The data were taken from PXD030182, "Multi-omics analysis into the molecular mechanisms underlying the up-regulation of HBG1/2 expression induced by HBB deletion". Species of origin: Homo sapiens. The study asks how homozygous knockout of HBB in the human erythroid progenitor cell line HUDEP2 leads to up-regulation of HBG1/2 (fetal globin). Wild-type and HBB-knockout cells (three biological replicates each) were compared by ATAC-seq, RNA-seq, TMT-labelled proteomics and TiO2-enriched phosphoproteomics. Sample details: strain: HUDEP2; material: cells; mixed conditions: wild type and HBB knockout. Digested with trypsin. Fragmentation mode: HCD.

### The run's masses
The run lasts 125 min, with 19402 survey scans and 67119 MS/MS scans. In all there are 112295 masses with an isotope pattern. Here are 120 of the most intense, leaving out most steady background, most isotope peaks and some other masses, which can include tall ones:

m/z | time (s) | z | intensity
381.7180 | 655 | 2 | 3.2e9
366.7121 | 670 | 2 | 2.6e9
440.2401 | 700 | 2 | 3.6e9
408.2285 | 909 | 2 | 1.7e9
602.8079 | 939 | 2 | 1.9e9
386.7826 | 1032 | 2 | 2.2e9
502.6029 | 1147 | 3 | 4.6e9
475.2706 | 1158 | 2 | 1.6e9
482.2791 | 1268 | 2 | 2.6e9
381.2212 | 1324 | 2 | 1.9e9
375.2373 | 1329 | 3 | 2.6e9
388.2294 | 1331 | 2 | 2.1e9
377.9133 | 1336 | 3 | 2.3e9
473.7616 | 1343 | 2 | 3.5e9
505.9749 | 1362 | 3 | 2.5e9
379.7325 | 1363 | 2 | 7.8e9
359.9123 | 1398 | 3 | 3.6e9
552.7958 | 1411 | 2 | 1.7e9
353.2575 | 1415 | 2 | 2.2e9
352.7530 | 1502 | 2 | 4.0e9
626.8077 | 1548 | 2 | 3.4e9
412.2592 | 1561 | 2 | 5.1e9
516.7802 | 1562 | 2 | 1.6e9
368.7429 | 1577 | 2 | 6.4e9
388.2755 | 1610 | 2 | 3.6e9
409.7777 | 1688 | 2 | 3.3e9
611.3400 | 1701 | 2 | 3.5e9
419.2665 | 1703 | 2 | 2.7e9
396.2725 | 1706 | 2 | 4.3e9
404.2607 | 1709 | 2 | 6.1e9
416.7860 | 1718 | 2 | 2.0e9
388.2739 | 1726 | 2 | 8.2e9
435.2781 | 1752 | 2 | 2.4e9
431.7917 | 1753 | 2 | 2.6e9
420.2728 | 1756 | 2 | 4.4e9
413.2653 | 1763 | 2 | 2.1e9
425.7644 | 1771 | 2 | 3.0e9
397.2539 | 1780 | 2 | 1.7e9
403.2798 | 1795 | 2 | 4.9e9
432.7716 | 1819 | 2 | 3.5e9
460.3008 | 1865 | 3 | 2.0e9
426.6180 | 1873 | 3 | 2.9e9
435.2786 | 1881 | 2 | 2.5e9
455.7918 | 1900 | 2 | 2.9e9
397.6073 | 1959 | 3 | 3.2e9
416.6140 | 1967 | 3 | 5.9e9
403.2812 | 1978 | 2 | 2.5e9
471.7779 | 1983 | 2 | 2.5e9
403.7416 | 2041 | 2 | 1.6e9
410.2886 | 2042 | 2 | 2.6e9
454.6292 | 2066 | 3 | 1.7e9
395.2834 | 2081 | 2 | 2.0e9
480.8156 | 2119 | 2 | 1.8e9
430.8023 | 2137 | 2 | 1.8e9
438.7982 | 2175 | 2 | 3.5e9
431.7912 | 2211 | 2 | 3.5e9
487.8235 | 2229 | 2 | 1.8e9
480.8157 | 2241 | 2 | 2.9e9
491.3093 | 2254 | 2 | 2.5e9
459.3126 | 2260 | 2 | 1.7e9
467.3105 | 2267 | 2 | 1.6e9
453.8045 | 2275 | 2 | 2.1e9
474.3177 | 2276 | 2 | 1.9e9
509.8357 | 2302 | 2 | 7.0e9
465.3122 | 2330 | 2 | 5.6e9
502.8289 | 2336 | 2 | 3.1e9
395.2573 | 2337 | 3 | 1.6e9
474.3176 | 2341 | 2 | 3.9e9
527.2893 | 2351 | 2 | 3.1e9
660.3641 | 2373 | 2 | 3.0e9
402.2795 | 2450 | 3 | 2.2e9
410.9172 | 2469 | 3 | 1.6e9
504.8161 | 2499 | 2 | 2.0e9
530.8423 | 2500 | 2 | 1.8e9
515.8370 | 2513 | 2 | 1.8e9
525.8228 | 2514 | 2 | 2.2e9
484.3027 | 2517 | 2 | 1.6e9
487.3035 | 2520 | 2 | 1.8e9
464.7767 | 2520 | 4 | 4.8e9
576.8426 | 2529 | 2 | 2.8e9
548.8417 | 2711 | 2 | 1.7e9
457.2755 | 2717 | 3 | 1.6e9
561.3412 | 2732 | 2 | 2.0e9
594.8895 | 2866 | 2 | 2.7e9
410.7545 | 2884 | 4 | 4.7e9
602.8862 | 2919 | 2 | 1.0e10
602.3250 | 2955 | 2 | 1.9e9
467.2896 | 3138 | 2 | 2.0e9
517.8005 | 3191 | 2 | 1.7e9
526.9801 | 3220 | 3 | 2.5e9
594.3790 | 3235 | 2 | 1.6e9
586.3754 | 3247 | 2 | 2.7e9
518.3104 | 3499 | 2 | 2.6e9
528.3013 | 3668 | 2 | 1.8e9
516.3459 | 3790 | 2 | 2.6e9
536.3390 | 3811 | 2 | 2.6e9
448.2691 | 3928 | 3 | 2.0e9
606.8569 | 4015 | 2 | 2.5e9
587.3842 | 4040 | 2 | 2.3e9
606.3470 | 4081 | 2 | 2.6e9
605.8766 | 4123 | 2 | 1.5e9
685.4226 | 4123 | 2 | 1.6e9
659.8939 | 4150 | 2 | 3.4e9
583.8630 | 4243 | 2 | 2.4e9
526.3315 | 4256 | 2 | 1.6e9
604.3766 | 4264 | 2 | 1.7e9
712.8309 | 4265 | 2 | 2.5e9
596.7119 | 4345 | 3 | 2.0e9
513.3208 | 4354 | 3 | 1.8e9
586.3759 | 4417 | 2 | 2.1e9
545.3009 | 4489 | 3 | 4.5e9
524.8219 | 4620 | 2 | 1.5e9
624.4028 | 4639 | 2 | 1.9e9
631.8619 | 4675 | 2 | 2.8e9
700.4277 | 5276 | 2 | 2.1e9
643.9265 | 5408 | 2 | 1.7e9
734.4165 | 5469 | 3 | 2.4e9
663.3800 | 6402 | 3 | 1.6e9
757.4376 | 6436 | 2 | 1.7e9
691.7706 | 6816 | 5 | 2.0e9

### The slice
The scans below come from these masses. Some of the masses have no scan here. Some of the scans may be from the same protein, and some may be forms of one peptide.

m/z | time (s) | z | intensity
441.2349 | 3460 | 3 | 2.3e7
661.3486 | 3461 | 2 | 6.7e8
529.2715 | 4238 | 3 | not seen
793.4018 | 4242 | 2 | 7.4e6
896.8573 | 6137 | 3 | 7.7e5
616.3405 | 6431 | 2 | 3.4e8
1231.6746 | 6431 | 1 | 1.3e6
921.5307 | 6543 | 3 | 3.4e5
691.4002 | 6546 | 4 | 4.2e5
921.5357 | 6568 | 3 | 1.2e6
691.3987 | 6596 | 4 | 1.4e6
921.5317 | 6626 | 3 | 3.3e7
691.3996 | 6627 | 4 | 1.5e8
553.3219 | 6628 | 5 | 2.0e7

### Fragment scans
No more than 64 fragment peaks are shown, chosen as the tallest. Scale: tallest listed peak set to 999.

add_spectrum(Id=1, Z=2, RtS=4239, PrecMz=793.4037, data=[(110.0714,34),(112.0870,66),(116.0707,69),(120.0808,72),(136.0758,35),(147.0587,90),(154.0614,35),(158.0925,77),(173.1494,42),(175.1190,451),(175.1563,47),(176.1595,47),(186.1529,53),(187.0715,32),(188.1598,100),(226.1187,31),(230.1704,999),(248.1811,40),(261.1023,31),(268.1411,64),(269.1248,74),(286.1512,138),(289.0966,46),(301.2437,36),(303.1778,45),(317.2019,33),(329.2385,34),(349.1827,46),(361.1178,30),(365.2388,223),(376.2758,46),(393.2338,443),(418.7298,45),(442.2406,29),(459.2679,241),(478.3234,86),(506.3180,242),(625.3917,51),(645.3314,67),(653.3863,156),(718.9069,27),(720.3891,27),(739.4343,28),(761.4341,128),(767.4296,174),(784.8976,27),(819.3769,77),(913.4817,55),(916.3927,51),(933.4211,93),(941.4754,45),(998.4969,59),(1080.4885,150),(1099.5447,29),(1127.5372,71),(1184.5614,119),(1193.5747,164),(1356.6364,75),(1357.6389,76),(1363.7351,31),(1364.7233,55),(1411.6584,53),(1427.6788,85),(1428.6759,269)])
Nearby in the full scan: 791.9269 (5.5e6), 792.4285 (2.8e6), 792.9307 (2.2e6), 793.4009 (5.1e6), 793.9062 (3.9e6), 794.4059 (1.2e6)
Identified fragments: y1 at 175.1190 | y2 at 303.1778 | y4 at 459.2679 | y6 at 645.3314 | y7 at 819.3769 | y8 at 933.4211 | y9 at 1080.4885 | y10 at 1193.5747 | b1 at 393.2338 | b2 at 506.3180 | b3 at 653.3863 | b4 at 767.4296 | b5 at 941.4754 | b6 at 998.4969 | b7 at 1127.5372 | b8 at 1184.5614 | y1-NH3 at 158.0925 | y2-NH3 at 286.1512 | y4-NH3 at 442.2406 | y8-NH3 at 916.3927 | a1 at 365.2388 | a2 at 478.3234 | a3 at 625.3917 | a4 at 739.4343 | a5 at 913.4817 | a7 at 1099.5447 | precursor-NH3²⁺ at 784.8976 | int GE at 187.0715 | int NC[+71.0371]-CO at 261.1023 | int NC[+71.0371] at 289.0966 | int C[+71.0371]GE at 361.1178 | imm. R-NH3 at 112.0870 | imm. F at 120.0808 | imm. Y at 136.0758 | whole tag at 230.1704
Candidate peptides:
- [+229.1629]-YLFNC[+71.0371]GEGVQR | 90%
Source protein: Zinc phosphodiesterase ELAC protein 2 (ELAC2, Q9BQ52)

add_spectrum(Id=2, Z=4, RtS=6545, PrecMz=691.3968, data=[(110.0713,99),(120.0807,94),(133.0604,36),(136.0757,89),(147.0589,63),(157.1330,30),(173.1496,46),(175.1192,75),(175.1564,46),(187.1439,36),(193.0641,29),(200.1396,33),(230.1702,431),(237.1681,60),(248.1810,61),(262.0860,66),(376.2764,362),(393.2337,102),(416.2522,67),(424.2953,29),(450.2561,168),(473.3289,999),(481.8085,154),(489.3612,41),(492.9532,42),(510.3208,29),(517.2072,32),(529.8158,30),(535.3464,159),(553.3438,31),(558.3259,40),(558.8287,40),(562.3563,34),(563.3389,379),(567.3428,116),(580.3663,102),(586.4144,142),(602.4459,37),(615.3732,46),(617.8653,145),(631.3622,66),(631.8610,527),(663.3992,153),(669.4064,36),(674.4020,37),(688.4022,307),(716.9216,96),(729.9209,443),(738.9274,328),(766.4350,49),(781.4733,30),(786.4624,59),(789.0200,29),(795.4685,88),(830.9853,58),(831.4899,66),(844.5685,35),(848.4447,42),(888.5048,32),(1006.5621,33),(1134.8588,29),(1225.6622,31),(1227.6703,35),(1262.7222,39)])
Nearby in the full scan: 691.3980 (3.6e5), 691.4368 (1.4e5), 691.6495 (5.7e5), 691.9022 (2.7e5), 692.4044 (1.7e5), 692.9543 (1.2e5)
Identified fragments: y1 at 376.2764 | y2 at 473.3289 | y2²⁺ at 237.1681 | y3 at 586.4144 | b3²⁺ at 424.2953 | b4²⁺ at 481.8085 | b5²⁺ at 510.3208 | b6²⁺ at 567.3428 | b7 at 1262.7222 | b7²⁺ at 631.8610 | b8²⁺ at 688.4022 | b9²⁺ at 738.9274 | b10²⁺ at 795.4685 | b11²⁺ at 830.9853 | b12²⁺ at 888.5048 | b6-NH3²⁺ at 558.8287 | b9-H2O²⁺ at 729.9209 | b10-H2O²⁺ at 786.4624 | int DC[+71.0371]NL at 517.2072 | imm. F at 120.0807 | whole tag at 230.1702 | b11²⁺ 13C at 831.4899
Candidate peptides:
- [+229.1629]-K[+229.1629]FLDGNELTLADC[+71.0371]NLLPK[+229.1629] | 90%
Source protein: Chloride intracellular channel protein 1 (CLIC1, O00299)

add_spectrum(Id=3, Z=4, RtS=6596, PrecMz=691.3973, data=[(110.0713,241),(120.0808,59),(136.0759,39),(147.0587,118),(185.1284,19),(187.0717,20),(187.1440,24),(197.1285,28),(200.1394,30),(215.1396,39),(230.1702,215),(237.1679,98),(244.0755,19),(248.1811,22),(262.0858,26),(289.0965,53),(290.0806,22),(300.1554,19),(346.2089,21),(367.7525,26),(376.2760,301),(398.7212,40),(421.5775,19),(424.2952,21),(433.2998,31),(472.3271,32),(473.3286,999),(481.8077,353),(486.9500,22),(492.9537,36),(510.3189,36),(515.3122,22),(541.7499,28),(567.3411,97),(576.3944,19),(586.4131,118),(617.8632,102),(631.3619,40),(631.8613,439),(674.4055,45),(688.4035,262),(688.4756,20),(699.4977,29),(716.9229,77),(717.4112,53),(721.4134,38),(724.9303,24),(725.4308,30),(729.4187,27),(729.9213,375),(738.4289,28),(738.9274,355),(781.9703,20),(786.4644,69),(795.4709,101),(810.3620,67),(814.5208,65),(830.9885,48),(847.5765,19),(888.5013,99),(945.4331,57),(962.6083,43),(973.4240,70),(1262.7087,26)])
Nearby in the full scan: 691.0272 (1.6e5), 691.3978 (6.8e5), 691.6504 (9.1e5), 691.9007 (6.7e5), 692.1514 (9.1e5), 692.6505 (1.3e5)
The same precursor as scan 2. The peaks in common include that scan's b9²⁺, b10²⁺, b11²⁺, b12²⁺, y1, y2, y2²⁺ and y3.
Identified fragments: y1 at 376.2760 | y2 at 473.3286 | y2²⁺ at 237.1679 | y3 at 586.4131 | y4 at 699.4977 | b2²⁺ at 367.7525 | b3 at 847.5765 | b3²⁺ at 424.2952 | b4 at 962.6083 | b4²⁺ at 481.8077 | b5²⁺ at 510.3189 | b6²⁺ at 567.3411 | b7 at 1262.7087 | b7²⁺ at 631.8613 | b8²⁺ at 688.4035 | b9²⁺ at 738.9274 | b10²⁺ at 795.4709 | b11²⁺ at 830.9885 | b12²⁺ at 888.5013 | b9-H2O²⁺ at 729.9213 | b10-H2O²⁺ at 786.4644 | int LA at 185.1284 | int AD at 187.0717 | int LT-CO at 187.1440 | int LT-H2O at 197.1285 | int LT at 215.1396 | int DC[+71.0371]-CO at 262.0858 | int C[+71.0371]N at 289.0965 | int DC[+71.0371] at 290.0806 | int LAD at 300.1554 | imm. F at 120.0808 | whole tag at 230.1702
Candidate peptides:
- [+229.1629]-K[+229.1629]FLDGNELTLADC[+71.0371]NLLPK[+229.1629] | 90%
Source protein: Chloride intracellular channel protein 1 (CLIC1, O00299)

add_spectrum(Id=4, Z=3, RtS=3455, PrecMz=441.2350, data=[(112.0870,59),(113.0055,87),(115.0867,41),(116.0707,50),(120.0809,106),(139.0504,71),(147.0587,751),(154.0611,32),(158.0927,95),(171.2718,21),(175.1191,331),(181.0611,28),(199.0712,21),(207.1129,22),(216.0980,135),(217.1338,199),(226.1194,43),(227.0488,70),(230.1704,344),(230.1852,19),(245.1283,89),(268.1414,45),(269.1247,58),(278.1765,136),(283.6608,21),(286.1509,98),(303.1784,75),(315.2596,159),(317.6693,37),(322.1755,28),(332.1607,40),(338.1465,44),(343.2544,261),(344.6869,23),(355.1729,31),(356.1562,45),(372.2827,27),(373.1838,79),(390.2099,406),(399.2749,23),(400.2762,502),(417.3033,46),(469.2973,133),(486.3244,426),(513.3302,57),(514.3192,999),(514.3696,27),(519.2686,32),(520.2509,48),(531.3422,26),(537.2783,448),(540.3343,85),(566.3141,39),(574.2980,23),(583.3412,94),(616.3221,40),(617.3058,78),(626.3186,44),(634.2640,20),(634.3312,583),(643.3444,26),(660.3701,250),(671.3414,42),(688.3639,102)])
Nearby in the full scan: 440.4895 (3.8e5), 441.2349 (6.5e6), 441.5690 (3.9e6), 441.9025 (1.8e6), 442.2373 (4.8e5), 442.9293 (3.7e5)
Identified fragments: y1 at 175.1191 | y2 at 303.1784 | y3 at 390.2099 | y4 at 537.2783 | y5 at 634.3312 | y5²⁺ at 317.6693 | b1 at 343.2544 | b2 at 400.2762 | b3 at 514.3192 | b4 at 688.3639 | y1-NH3 at 158.0927 | y2-NH3 at 286.1509 | y3-NH3 at 373.1838 | y4-H2O at 519.2686 | y4-NH3 at 520.2509 | y5-H2O at 616.3221 | y5-NH3 at 617.3058 | b4-NH3 at 671.3414 | a1 at 315.2596 | a2 at 372.2827 | a3 at 486.3244 | a4 at 660.3701 | int SQ at 216.0980 | int PF-CO at 217.1338 | int PF at 245.1283 | int PFS at 332.1607 | imm. R-NH3 at 112.0870 | imm. F at 120.0809 | whole tag at 230.1704
Candidate peptides:
- [+229.1629]-IGNC[+71.0371]PFSQR | 90%
Source protein: Chloride intracellular channel protein 1 (CLIC1, O00299) (or a close relative)

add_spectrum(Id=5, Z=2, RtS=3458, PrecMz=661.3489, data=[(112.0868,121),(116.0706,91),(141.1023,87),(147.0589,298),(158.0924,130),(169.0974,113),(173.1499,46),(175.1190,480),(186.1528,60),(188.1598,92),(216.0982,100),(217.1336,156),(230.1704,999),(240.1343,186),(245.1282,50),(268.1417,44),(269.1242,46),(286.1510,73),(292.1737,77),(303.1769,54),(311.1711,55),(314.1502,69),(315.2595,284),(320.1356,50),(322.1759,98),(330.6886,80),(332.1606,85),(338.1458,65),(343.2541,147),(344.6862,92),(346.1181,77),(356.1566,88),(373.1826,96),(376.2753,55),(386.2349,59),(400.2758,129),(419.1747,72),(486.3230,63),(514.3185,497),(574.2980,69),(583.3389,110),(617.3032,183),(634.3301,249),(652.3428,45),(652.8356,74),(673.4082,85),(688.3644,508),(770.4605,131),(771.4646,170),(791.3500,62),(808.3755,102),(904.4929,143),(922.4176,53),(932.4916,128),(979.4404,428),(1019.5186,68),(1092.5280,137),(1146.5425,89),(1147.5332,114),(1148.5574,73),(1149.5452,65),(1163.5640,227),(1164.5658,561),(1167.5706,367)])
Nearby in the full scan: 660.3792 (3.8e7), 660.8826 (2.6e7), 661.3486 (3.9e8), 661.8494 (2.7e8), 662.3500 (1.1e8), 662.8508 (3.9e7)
The same neutral mass as scan 4, in a different charge state and at about the same time. Recurring here: that scan's b1, b2, b3, b4, y1, y2 and y5.
Identified fragments: y1 at 175.1190 | y2 at 303.1769 | y5 at 634.3301 | y6 at 808.3755 | y7 at 922.4176 | y8 at 979.4404 | b1 at 343.2541 | b2 at 400.2758 | b3 at 514.3185 | b4 at 688.3644 | b6 at 932.4916 | b7 at 1019.5186 | y1-NH3 at 158.0924 | y2-NH3 at 286.1510 | y3-NH3 at 373.1826 | y5-NH3 at 617.3032 | y6-NH3 at 791.3500 | a1 at 315.2595 | a3 at 486.3230 | a6 at 904.4929 | precursor-H2O²⁺ at 652.3428 | precursor-NH3²⁺ at 652.8356 | int PFS-H2O at 314.1502 | int PFS at 332.1606 | int GNC[+71.0371] at 346.1181 | int C[+71.0371]PF at 419.1747 | imm. R-NH3 at 112.0868 | whole tag at 230.1704
Candidate peptides:
- [+229.1629]-IGNC[+71.0371]PFSQR | 90%
Source protein: Chloride intracellular channel protein 1 (CLIC1, O00299) (or a close relative)

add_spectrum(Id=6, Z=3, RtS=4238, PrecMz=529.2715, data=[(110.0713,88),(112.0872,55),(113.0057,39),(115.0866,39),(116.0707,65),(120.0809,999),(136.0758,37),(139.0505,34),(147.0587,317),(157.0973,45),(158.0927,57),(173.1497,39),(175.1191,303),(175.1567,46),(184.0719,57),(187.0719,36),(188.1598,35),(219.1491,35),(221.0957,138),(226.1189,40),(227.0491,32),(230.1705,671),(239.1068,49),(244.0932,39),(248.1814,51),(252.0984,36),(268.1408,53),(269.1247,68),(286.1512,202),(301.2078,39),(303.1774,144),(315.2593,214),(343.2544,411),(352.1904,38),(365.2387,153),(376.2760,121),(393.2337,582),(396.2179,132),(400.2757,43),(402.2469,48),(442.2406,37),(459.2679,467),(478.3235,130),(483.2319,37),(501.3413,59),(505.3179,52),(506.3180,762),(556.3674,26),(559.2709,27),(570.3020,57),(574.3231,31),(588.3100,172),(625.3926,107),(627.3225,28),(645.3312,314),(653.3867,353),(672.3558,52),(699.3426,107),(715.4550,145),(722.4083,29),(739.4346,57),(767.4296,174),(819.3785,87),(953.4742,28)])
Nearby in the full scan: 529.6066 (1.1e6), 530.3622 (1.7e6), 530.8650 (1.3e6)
The same neutral mass as scan 1, at another charge and at about the same time. The peaks in common include that scan's b2, b3, b4, y1, y2, y4, y6 and y7.
Identified fragments: y1 at 175.1191 | y2 at 303.1774 | y3 at 402.2469 | y4 at 459.2679 | y5 at 588.3100 | y6 at 645.3312 | y7 at 819.3785 | b1 at 393.2337 | b2 at 506.3180 | b3 at 653.3867 | b4 at 767.4296 | y1-NH3 at 158.0927 | y2-NH3 at 286.1512 | y4-NH3 at 442.2406 | y5-H2O at 570.3020 | y6-H2O at 627.3225 | a1 at 365.2387 | a2 at 478.3235 | a3 at 625.3926 | a4 at 739.4346 | int GV at 157.0973 | int GE at 187.0719 | int GEG at 244.0932 | imm. R-NH3 at 112.0872 | imm. F at 120.0809 | imm. Y at 136.0758 | whole tag at 230.1705
Candidate peptides:
- [+229.1629]-YLFNC[+71.0371]GEGVQR | 90%
Source protein: Zinc phosphodiesterase ELAC protein 2 (ELAC2, Q9BQ52)

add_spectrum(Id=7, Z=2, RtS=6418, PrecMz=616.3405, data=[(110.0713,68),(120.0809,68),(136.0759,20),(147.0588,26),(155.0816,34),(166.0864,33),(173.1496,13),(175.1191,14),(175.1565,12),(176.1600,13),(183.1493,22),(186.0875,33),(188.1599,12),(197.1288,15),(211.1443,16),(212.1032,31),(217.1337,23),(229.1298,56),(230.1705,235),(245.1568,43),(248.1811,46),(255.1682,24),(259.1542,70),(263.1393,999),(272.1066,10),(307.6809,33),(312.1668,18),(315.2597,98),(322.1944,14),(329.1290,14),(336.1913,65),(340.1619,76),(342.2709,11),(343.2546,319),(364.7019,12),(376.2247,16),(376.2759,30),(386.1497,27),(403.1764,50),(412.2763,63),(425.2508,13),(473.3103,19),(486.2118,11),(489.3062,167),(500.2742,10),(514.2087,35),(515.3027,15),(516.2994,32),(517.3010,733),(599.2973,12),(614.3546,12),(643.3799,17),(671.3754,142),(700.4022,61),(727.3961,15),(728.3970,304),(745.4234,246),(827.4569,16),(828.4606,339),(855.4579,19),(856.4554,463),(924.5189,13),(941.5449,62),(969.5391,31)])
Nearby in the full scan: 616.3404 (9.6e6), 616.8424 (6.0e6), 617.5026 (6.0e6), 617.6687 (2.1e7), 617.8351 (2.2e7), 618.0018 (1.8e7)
Identified fragments: y1 at 166.0864 | y2 at 263.1393 | y3 at 376.2247 | b1 at 343.2546 | b2 at 517.3010 | b3 at 614.3546 | b4 at 671.3754 | b5 at 728.3970 | b6 at 856.4554 | b7 at 969.5391 | a1 at 315.2597 | a2 at 489.3062 | a4 at 643.3799 | a5 at 700.4022 | a6 at 828.4606 | a7 at 941.5449 | int PG at 155.0816 | int LP-CO at 183.1493 | int GQ at 186.0875 | int LP at 211.1443 | int PGG at 212.1032 | int C[+71.0371]P at 272.1066 | int C[+71.0371]PG at 329.1290 | int PGGQ at 340.1619 | int C[+71.0371]PGG at 386.1497 | imm. F at 120.0809 | whole tag at 230.1705
Candidate peptides:
- [+229.1629]-LC[+71.0371]PGGQLPF | 90%
Source protein: Chloride intracellular channel protein 1 (CLIC1, O00299)

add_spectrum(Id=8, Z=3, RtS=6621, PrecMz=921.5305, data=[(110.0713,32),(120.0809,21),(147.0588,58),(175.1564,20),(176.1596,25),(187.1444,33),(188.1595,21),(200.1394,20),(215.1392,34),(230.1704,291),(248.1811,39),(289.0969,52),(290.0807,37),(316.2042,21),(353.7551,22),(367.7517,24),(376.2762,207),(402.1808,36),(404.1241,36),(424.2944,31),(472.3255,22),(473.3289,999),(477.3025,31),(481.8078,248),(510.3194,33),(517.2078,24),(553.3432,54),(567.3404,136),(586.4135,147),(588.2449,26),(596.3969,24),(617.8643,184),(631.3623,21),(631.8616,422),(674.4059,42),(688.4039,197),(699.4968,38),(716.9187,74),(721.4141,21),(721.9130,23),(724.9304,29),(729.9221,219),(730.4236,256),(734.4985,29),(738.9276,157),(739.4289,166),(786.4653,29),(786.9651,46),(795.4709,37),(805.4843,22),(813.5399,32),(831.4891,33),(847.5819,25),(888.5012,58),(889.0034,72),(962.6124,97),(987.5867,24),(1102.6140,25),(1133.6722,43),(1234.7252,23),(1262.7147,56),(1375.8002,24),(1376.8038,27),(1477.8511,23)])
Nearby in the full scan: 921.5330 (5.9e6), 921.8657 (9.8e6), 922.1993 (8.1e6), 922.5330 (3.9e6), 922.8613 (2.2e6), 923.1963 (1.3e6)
The same neutral mass as scan 3, at another charge and at about the same time. Shared peaks include that scan's b8²⁺, b9²⁺, b10²⁺, b12²⁺, y1, y2, y3 and y4.
Identified fragments: y1 at 376.2762 | y2 at 473.3289 | y3 at 586.4135 | y4 at 699.4968 | y5 at 813.5399 | y6 at 987.5867 | y7 at 1102.6140 | b2 at 734.4985 | b2²⁺ at 367.7517 | b3 at 847.5819 | b3²⁺ at 424.2944 | b4 at 962.6124 | b4²⁺ at 481.8078 | b5²⁺ at 510.3194 | b6 at 1133.6722 | b6²⁺ at 567.3404 | b7 at 1262.7147 | b7²⁺ at 631.8616 | b8 at 1375.8002 | b8²⁺ at 688.4039 | b9²⁺ at 738.9276 | b10²⁺ at 795.4709 | b12²⁺ at 888.5012 | b9-H2O²⁺ at 729.9221 | b10-H2O²⁺ at 786.4653 | a7 at 1234.7252 | int LT-CO at 187.1444 | int LT at 215.1392 | int C[+71.0371]N at 289.0969 | int DC[+71.0371] at 290.0807 | int C[+71.0371]NL at 402.1808 | int DC[+71.0371]N at 404.1241 | int DC[+71.0371]NL at 517.2078 | imm. F at 120.0809 | whole tag at 230.1704 | b9-H2O²⁺ 13C at 730.4236 | b9²⁺ 13C at 739.4289 | b10-H2O²⁺ 13C at 786.9651 | b12²⁺ 13C at 889.0034 | b8 13C at 1376.8038
Candidate peptides:
- [+229.1629]-K[+229.1629]FLDGNELTLADC[+71.0371]NLLPK[+229.1629] | 90%
Source protein: Chloride intracellular channel protein 1 (CLIC1, O00299)

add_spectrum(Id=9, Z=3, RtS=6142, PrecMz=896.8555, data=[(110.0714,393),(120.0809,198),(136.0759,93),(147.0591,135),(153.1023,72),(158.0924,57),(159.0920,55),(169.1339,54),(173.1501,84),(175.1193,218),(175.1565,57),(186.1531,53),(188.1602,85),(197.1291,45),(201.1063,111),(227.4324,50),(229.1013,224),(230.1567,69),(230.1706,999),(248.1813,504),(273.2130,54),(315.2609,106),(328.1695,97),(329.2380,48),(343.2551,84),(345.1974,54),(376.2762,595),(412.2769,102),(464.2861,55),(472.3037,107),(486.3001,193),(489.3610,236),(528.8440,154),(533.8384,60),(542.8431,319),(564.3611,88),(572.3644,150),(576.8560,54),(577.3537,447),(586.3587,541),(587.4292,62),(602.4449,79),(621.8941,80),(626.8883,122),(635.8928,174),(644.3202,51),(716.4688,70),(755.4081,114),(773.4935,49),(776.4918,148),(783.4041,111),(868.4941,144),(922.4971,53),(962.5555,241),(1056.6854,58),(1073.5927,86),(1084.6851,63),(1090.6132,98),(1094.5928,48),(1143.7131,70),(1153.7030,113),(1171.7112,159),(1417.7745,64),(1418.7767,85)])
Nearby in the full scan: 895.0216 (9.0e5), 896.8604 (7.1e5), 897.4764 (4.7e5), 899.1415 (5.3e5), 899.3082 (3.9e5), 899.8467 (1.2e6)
Identified fragments: y1 at 376.2762 | y2 at 489.3610 | y3 at 602.4449 | y4 at 776.4918 | y6 at 962.5555 | y7 at 1090.6132 | y10 at 1417.7745 | b1 at 587.4292 | b2 at 716.4688 | b3 at 773.4935 | b5²⁺ at 486.3001 | b6 at 1084.6851 | b6²⁺ at 542.8431 | b7 at 1171.7112 | b7²⁺ at 586.3587 | b8²⁺ at 635.8928 | y7-NH3 at 1073.5927 | b6-H2O²⁺ at 533.8384 | b7-H2O at 1153.7030 | b7-H2O²⁺ at 577.3537 | b8-H2O²⁺ at 626.8883 | a6 at 1056.6854 | a7 at 1143.7131 | int VP-CO at 169.1339 | int VP at 197.1291 | int PM-CO at 201.1063 | int PM at 229.1013 | int VPM at 328.1695 | whole tag at 230.1706 | y10 13C at 1418.7767
Candidate peptides:
- [+229.1629]-K[+229.1629]EGPTLSVPMVQGEC[+71.0371]LLK[+229.1629] at M+1 | 90%
Source protein: Zinc phosphodiesterase ELAC protein 2 (ELAC2, Q9BQ52)

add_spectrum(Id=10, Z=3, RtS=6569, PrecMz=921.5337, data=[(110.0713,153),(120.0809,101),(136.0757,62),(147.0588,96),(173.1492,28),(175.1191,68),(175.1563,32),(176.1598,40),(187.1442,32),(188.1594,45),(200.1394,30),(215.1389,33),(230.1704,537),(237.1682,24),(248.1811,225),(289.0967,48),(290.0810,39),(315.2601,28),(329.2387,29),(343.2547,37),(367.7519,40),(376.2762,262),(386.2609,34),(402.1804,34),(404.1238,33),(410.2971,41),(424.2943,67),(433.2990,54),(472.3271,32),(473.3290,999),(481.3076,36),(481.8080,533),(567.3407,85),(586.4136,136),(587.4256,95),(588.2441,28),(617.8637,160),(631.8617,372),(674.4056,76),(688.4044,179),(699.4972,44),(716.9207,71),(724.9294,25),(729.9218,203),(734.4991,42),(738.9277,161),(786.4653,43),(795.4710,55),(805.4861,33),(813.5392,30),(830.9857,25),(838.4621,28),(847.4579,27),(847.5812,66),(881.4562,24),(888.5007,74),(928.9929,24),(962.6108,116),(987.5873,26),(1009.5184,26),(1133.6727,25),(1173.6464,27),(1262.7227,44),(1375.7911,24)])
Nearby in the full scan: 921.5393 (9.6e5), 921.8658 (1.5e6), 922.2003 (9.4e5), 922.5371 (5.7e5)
The same precursor as scan 8. Recurring here: scan 8's b10²⁺, b12²⁺, y1, y2, y3, y4, y5 and y6.
Identified fragments: y1 at 376.2762 | y2 at 473.3290 | y2²⁺ at 237.1682 | y3 at 586.4136 | y4 at 699.4972 | y5 at 813.5392 | y6 at 987.5873 | y8 at 1173.6464 | b1 at 587.4256 | b2 at 734.4991 | b2²⁺ at 367.7519 | b3 at 847.5812 | b3²⁺ at 424.2943 | b4 at 962.6108 | b4²⁺ at 481.8080 | b6 at 1133.6727 | b6²⁺ at 567.3407 | b7 at 1262.7227 | b7²⁺ at 631.8617 | b8 at 1375.7911 | b8²⁺ at 688.4044 | b9²⁺ at 738.9277 | b10²⁺ at 795.4710 | b11²⁺ at 830.9857 | b12²⁺ at 888.5007 | b9-H2O²⁺ at 729.9218 | b10-H2O²⁺ at 786.4653 | int LT-CO at 187.1442 | int LT at 215.1389 | int C[+71.0371]N at 289.0967 | int DC[+71.0371] at 290.0810 | int C[+71.0371]NL at 402.1804 | int DC[+71.0371]N at 404.1238 | imm. F at 120.0809 | whole tag at 230.1704
Candidate peptides:
- [+229.1629]-K[+229.1629]FLDGNELTLADC[+71.0371]NLLPK[+229.1629] | 90%
Source protein: Chloride intracellular channel protein 1 (CLIC1, O00299)

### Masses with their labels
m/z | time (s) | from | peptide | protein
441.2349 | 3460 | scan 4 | [+229.1629]-IGNC[+71.0371]PFSQR | CLIC1 (or a close relative)
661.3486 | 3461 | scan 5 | [+229.1629]-IGNC[+71.0371]PFSQR | CLIC1 (or a close relative)
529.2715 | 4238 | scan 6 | [+229.1629]-YLFNC[+71.0371]GEGVQR | ELAC2
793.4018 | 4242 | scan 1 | [+229.1629]-YLFNC[+71.0371]GEGVQR | ELAC2
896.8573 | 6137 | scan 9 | [+229.1629]-K[+229.1629]EGPTLSVPMVQGEC[+71.0371]LLK[+229.1629] at M+1 | ELAC2
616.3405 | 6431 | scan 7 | [+229.1629]-LC[+71.0371]PGGQLPF | CLIC1
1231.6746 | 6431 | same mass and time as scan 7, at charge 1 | [+229.1629]-LC[+71.0371]PGGQLPF | CLIC1
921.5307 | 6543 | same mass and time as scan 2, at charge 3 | [+229.1629]-K[+229.1629]FLDGNELTLADC[+71.0371]NLLPK[+229.1629] | CLIC1
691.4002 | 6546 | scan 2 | [+229.1629]-K[+229.1629]FLDGNELTLADC[+71.0371]NLLPK[+229.1629] | CLIC1
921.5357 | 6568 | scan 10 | [+229.1629]-K[+229.1629]FLDGNELTLADC[+71.0371]NLLPK[+229.1629] | CLIC1
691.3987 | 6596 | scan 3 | [+229.1629]-K[+229.1629]FLDGNELTLADC[+71.0371]NLLPK[+229.1629] | CLIC1
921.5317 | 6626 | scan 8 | [+229.1629]-K[+229.1629]FLDGNELTLADC[+71.0371]NLLPK[+229.1629] | CLIC1
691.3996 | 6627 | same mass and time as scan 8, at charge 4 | [+229.1629]-K[+229.1629]FLDGNELTLADC[+71.0371]NLLPK[+229.1629] | CLIC1
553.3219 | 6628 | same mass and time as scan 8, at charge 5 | [+229.1629]-K[+229.1629]FLDGNELTLADC[+71.0371]NLLPK[+229.1629] | CLIC1

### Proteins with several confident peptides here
- Scans 1, 6 and 9: 2 peptides of Zinc phosphodiesterase ELAC protein 2 (ELAC2, Q9BQ52). These scans cover residues 83-93 and 407-424 of its 826 residues.
- Scans 2, 3, 4, 5, 7, 8 and 10: 3 peptides of Chloride intracellular channel protein 1 (CLIC1, O00299). These scans cover residues 21-29, 58-66 and 166-183 of its 241 residues. 1 of the peptides could also come from a close relative.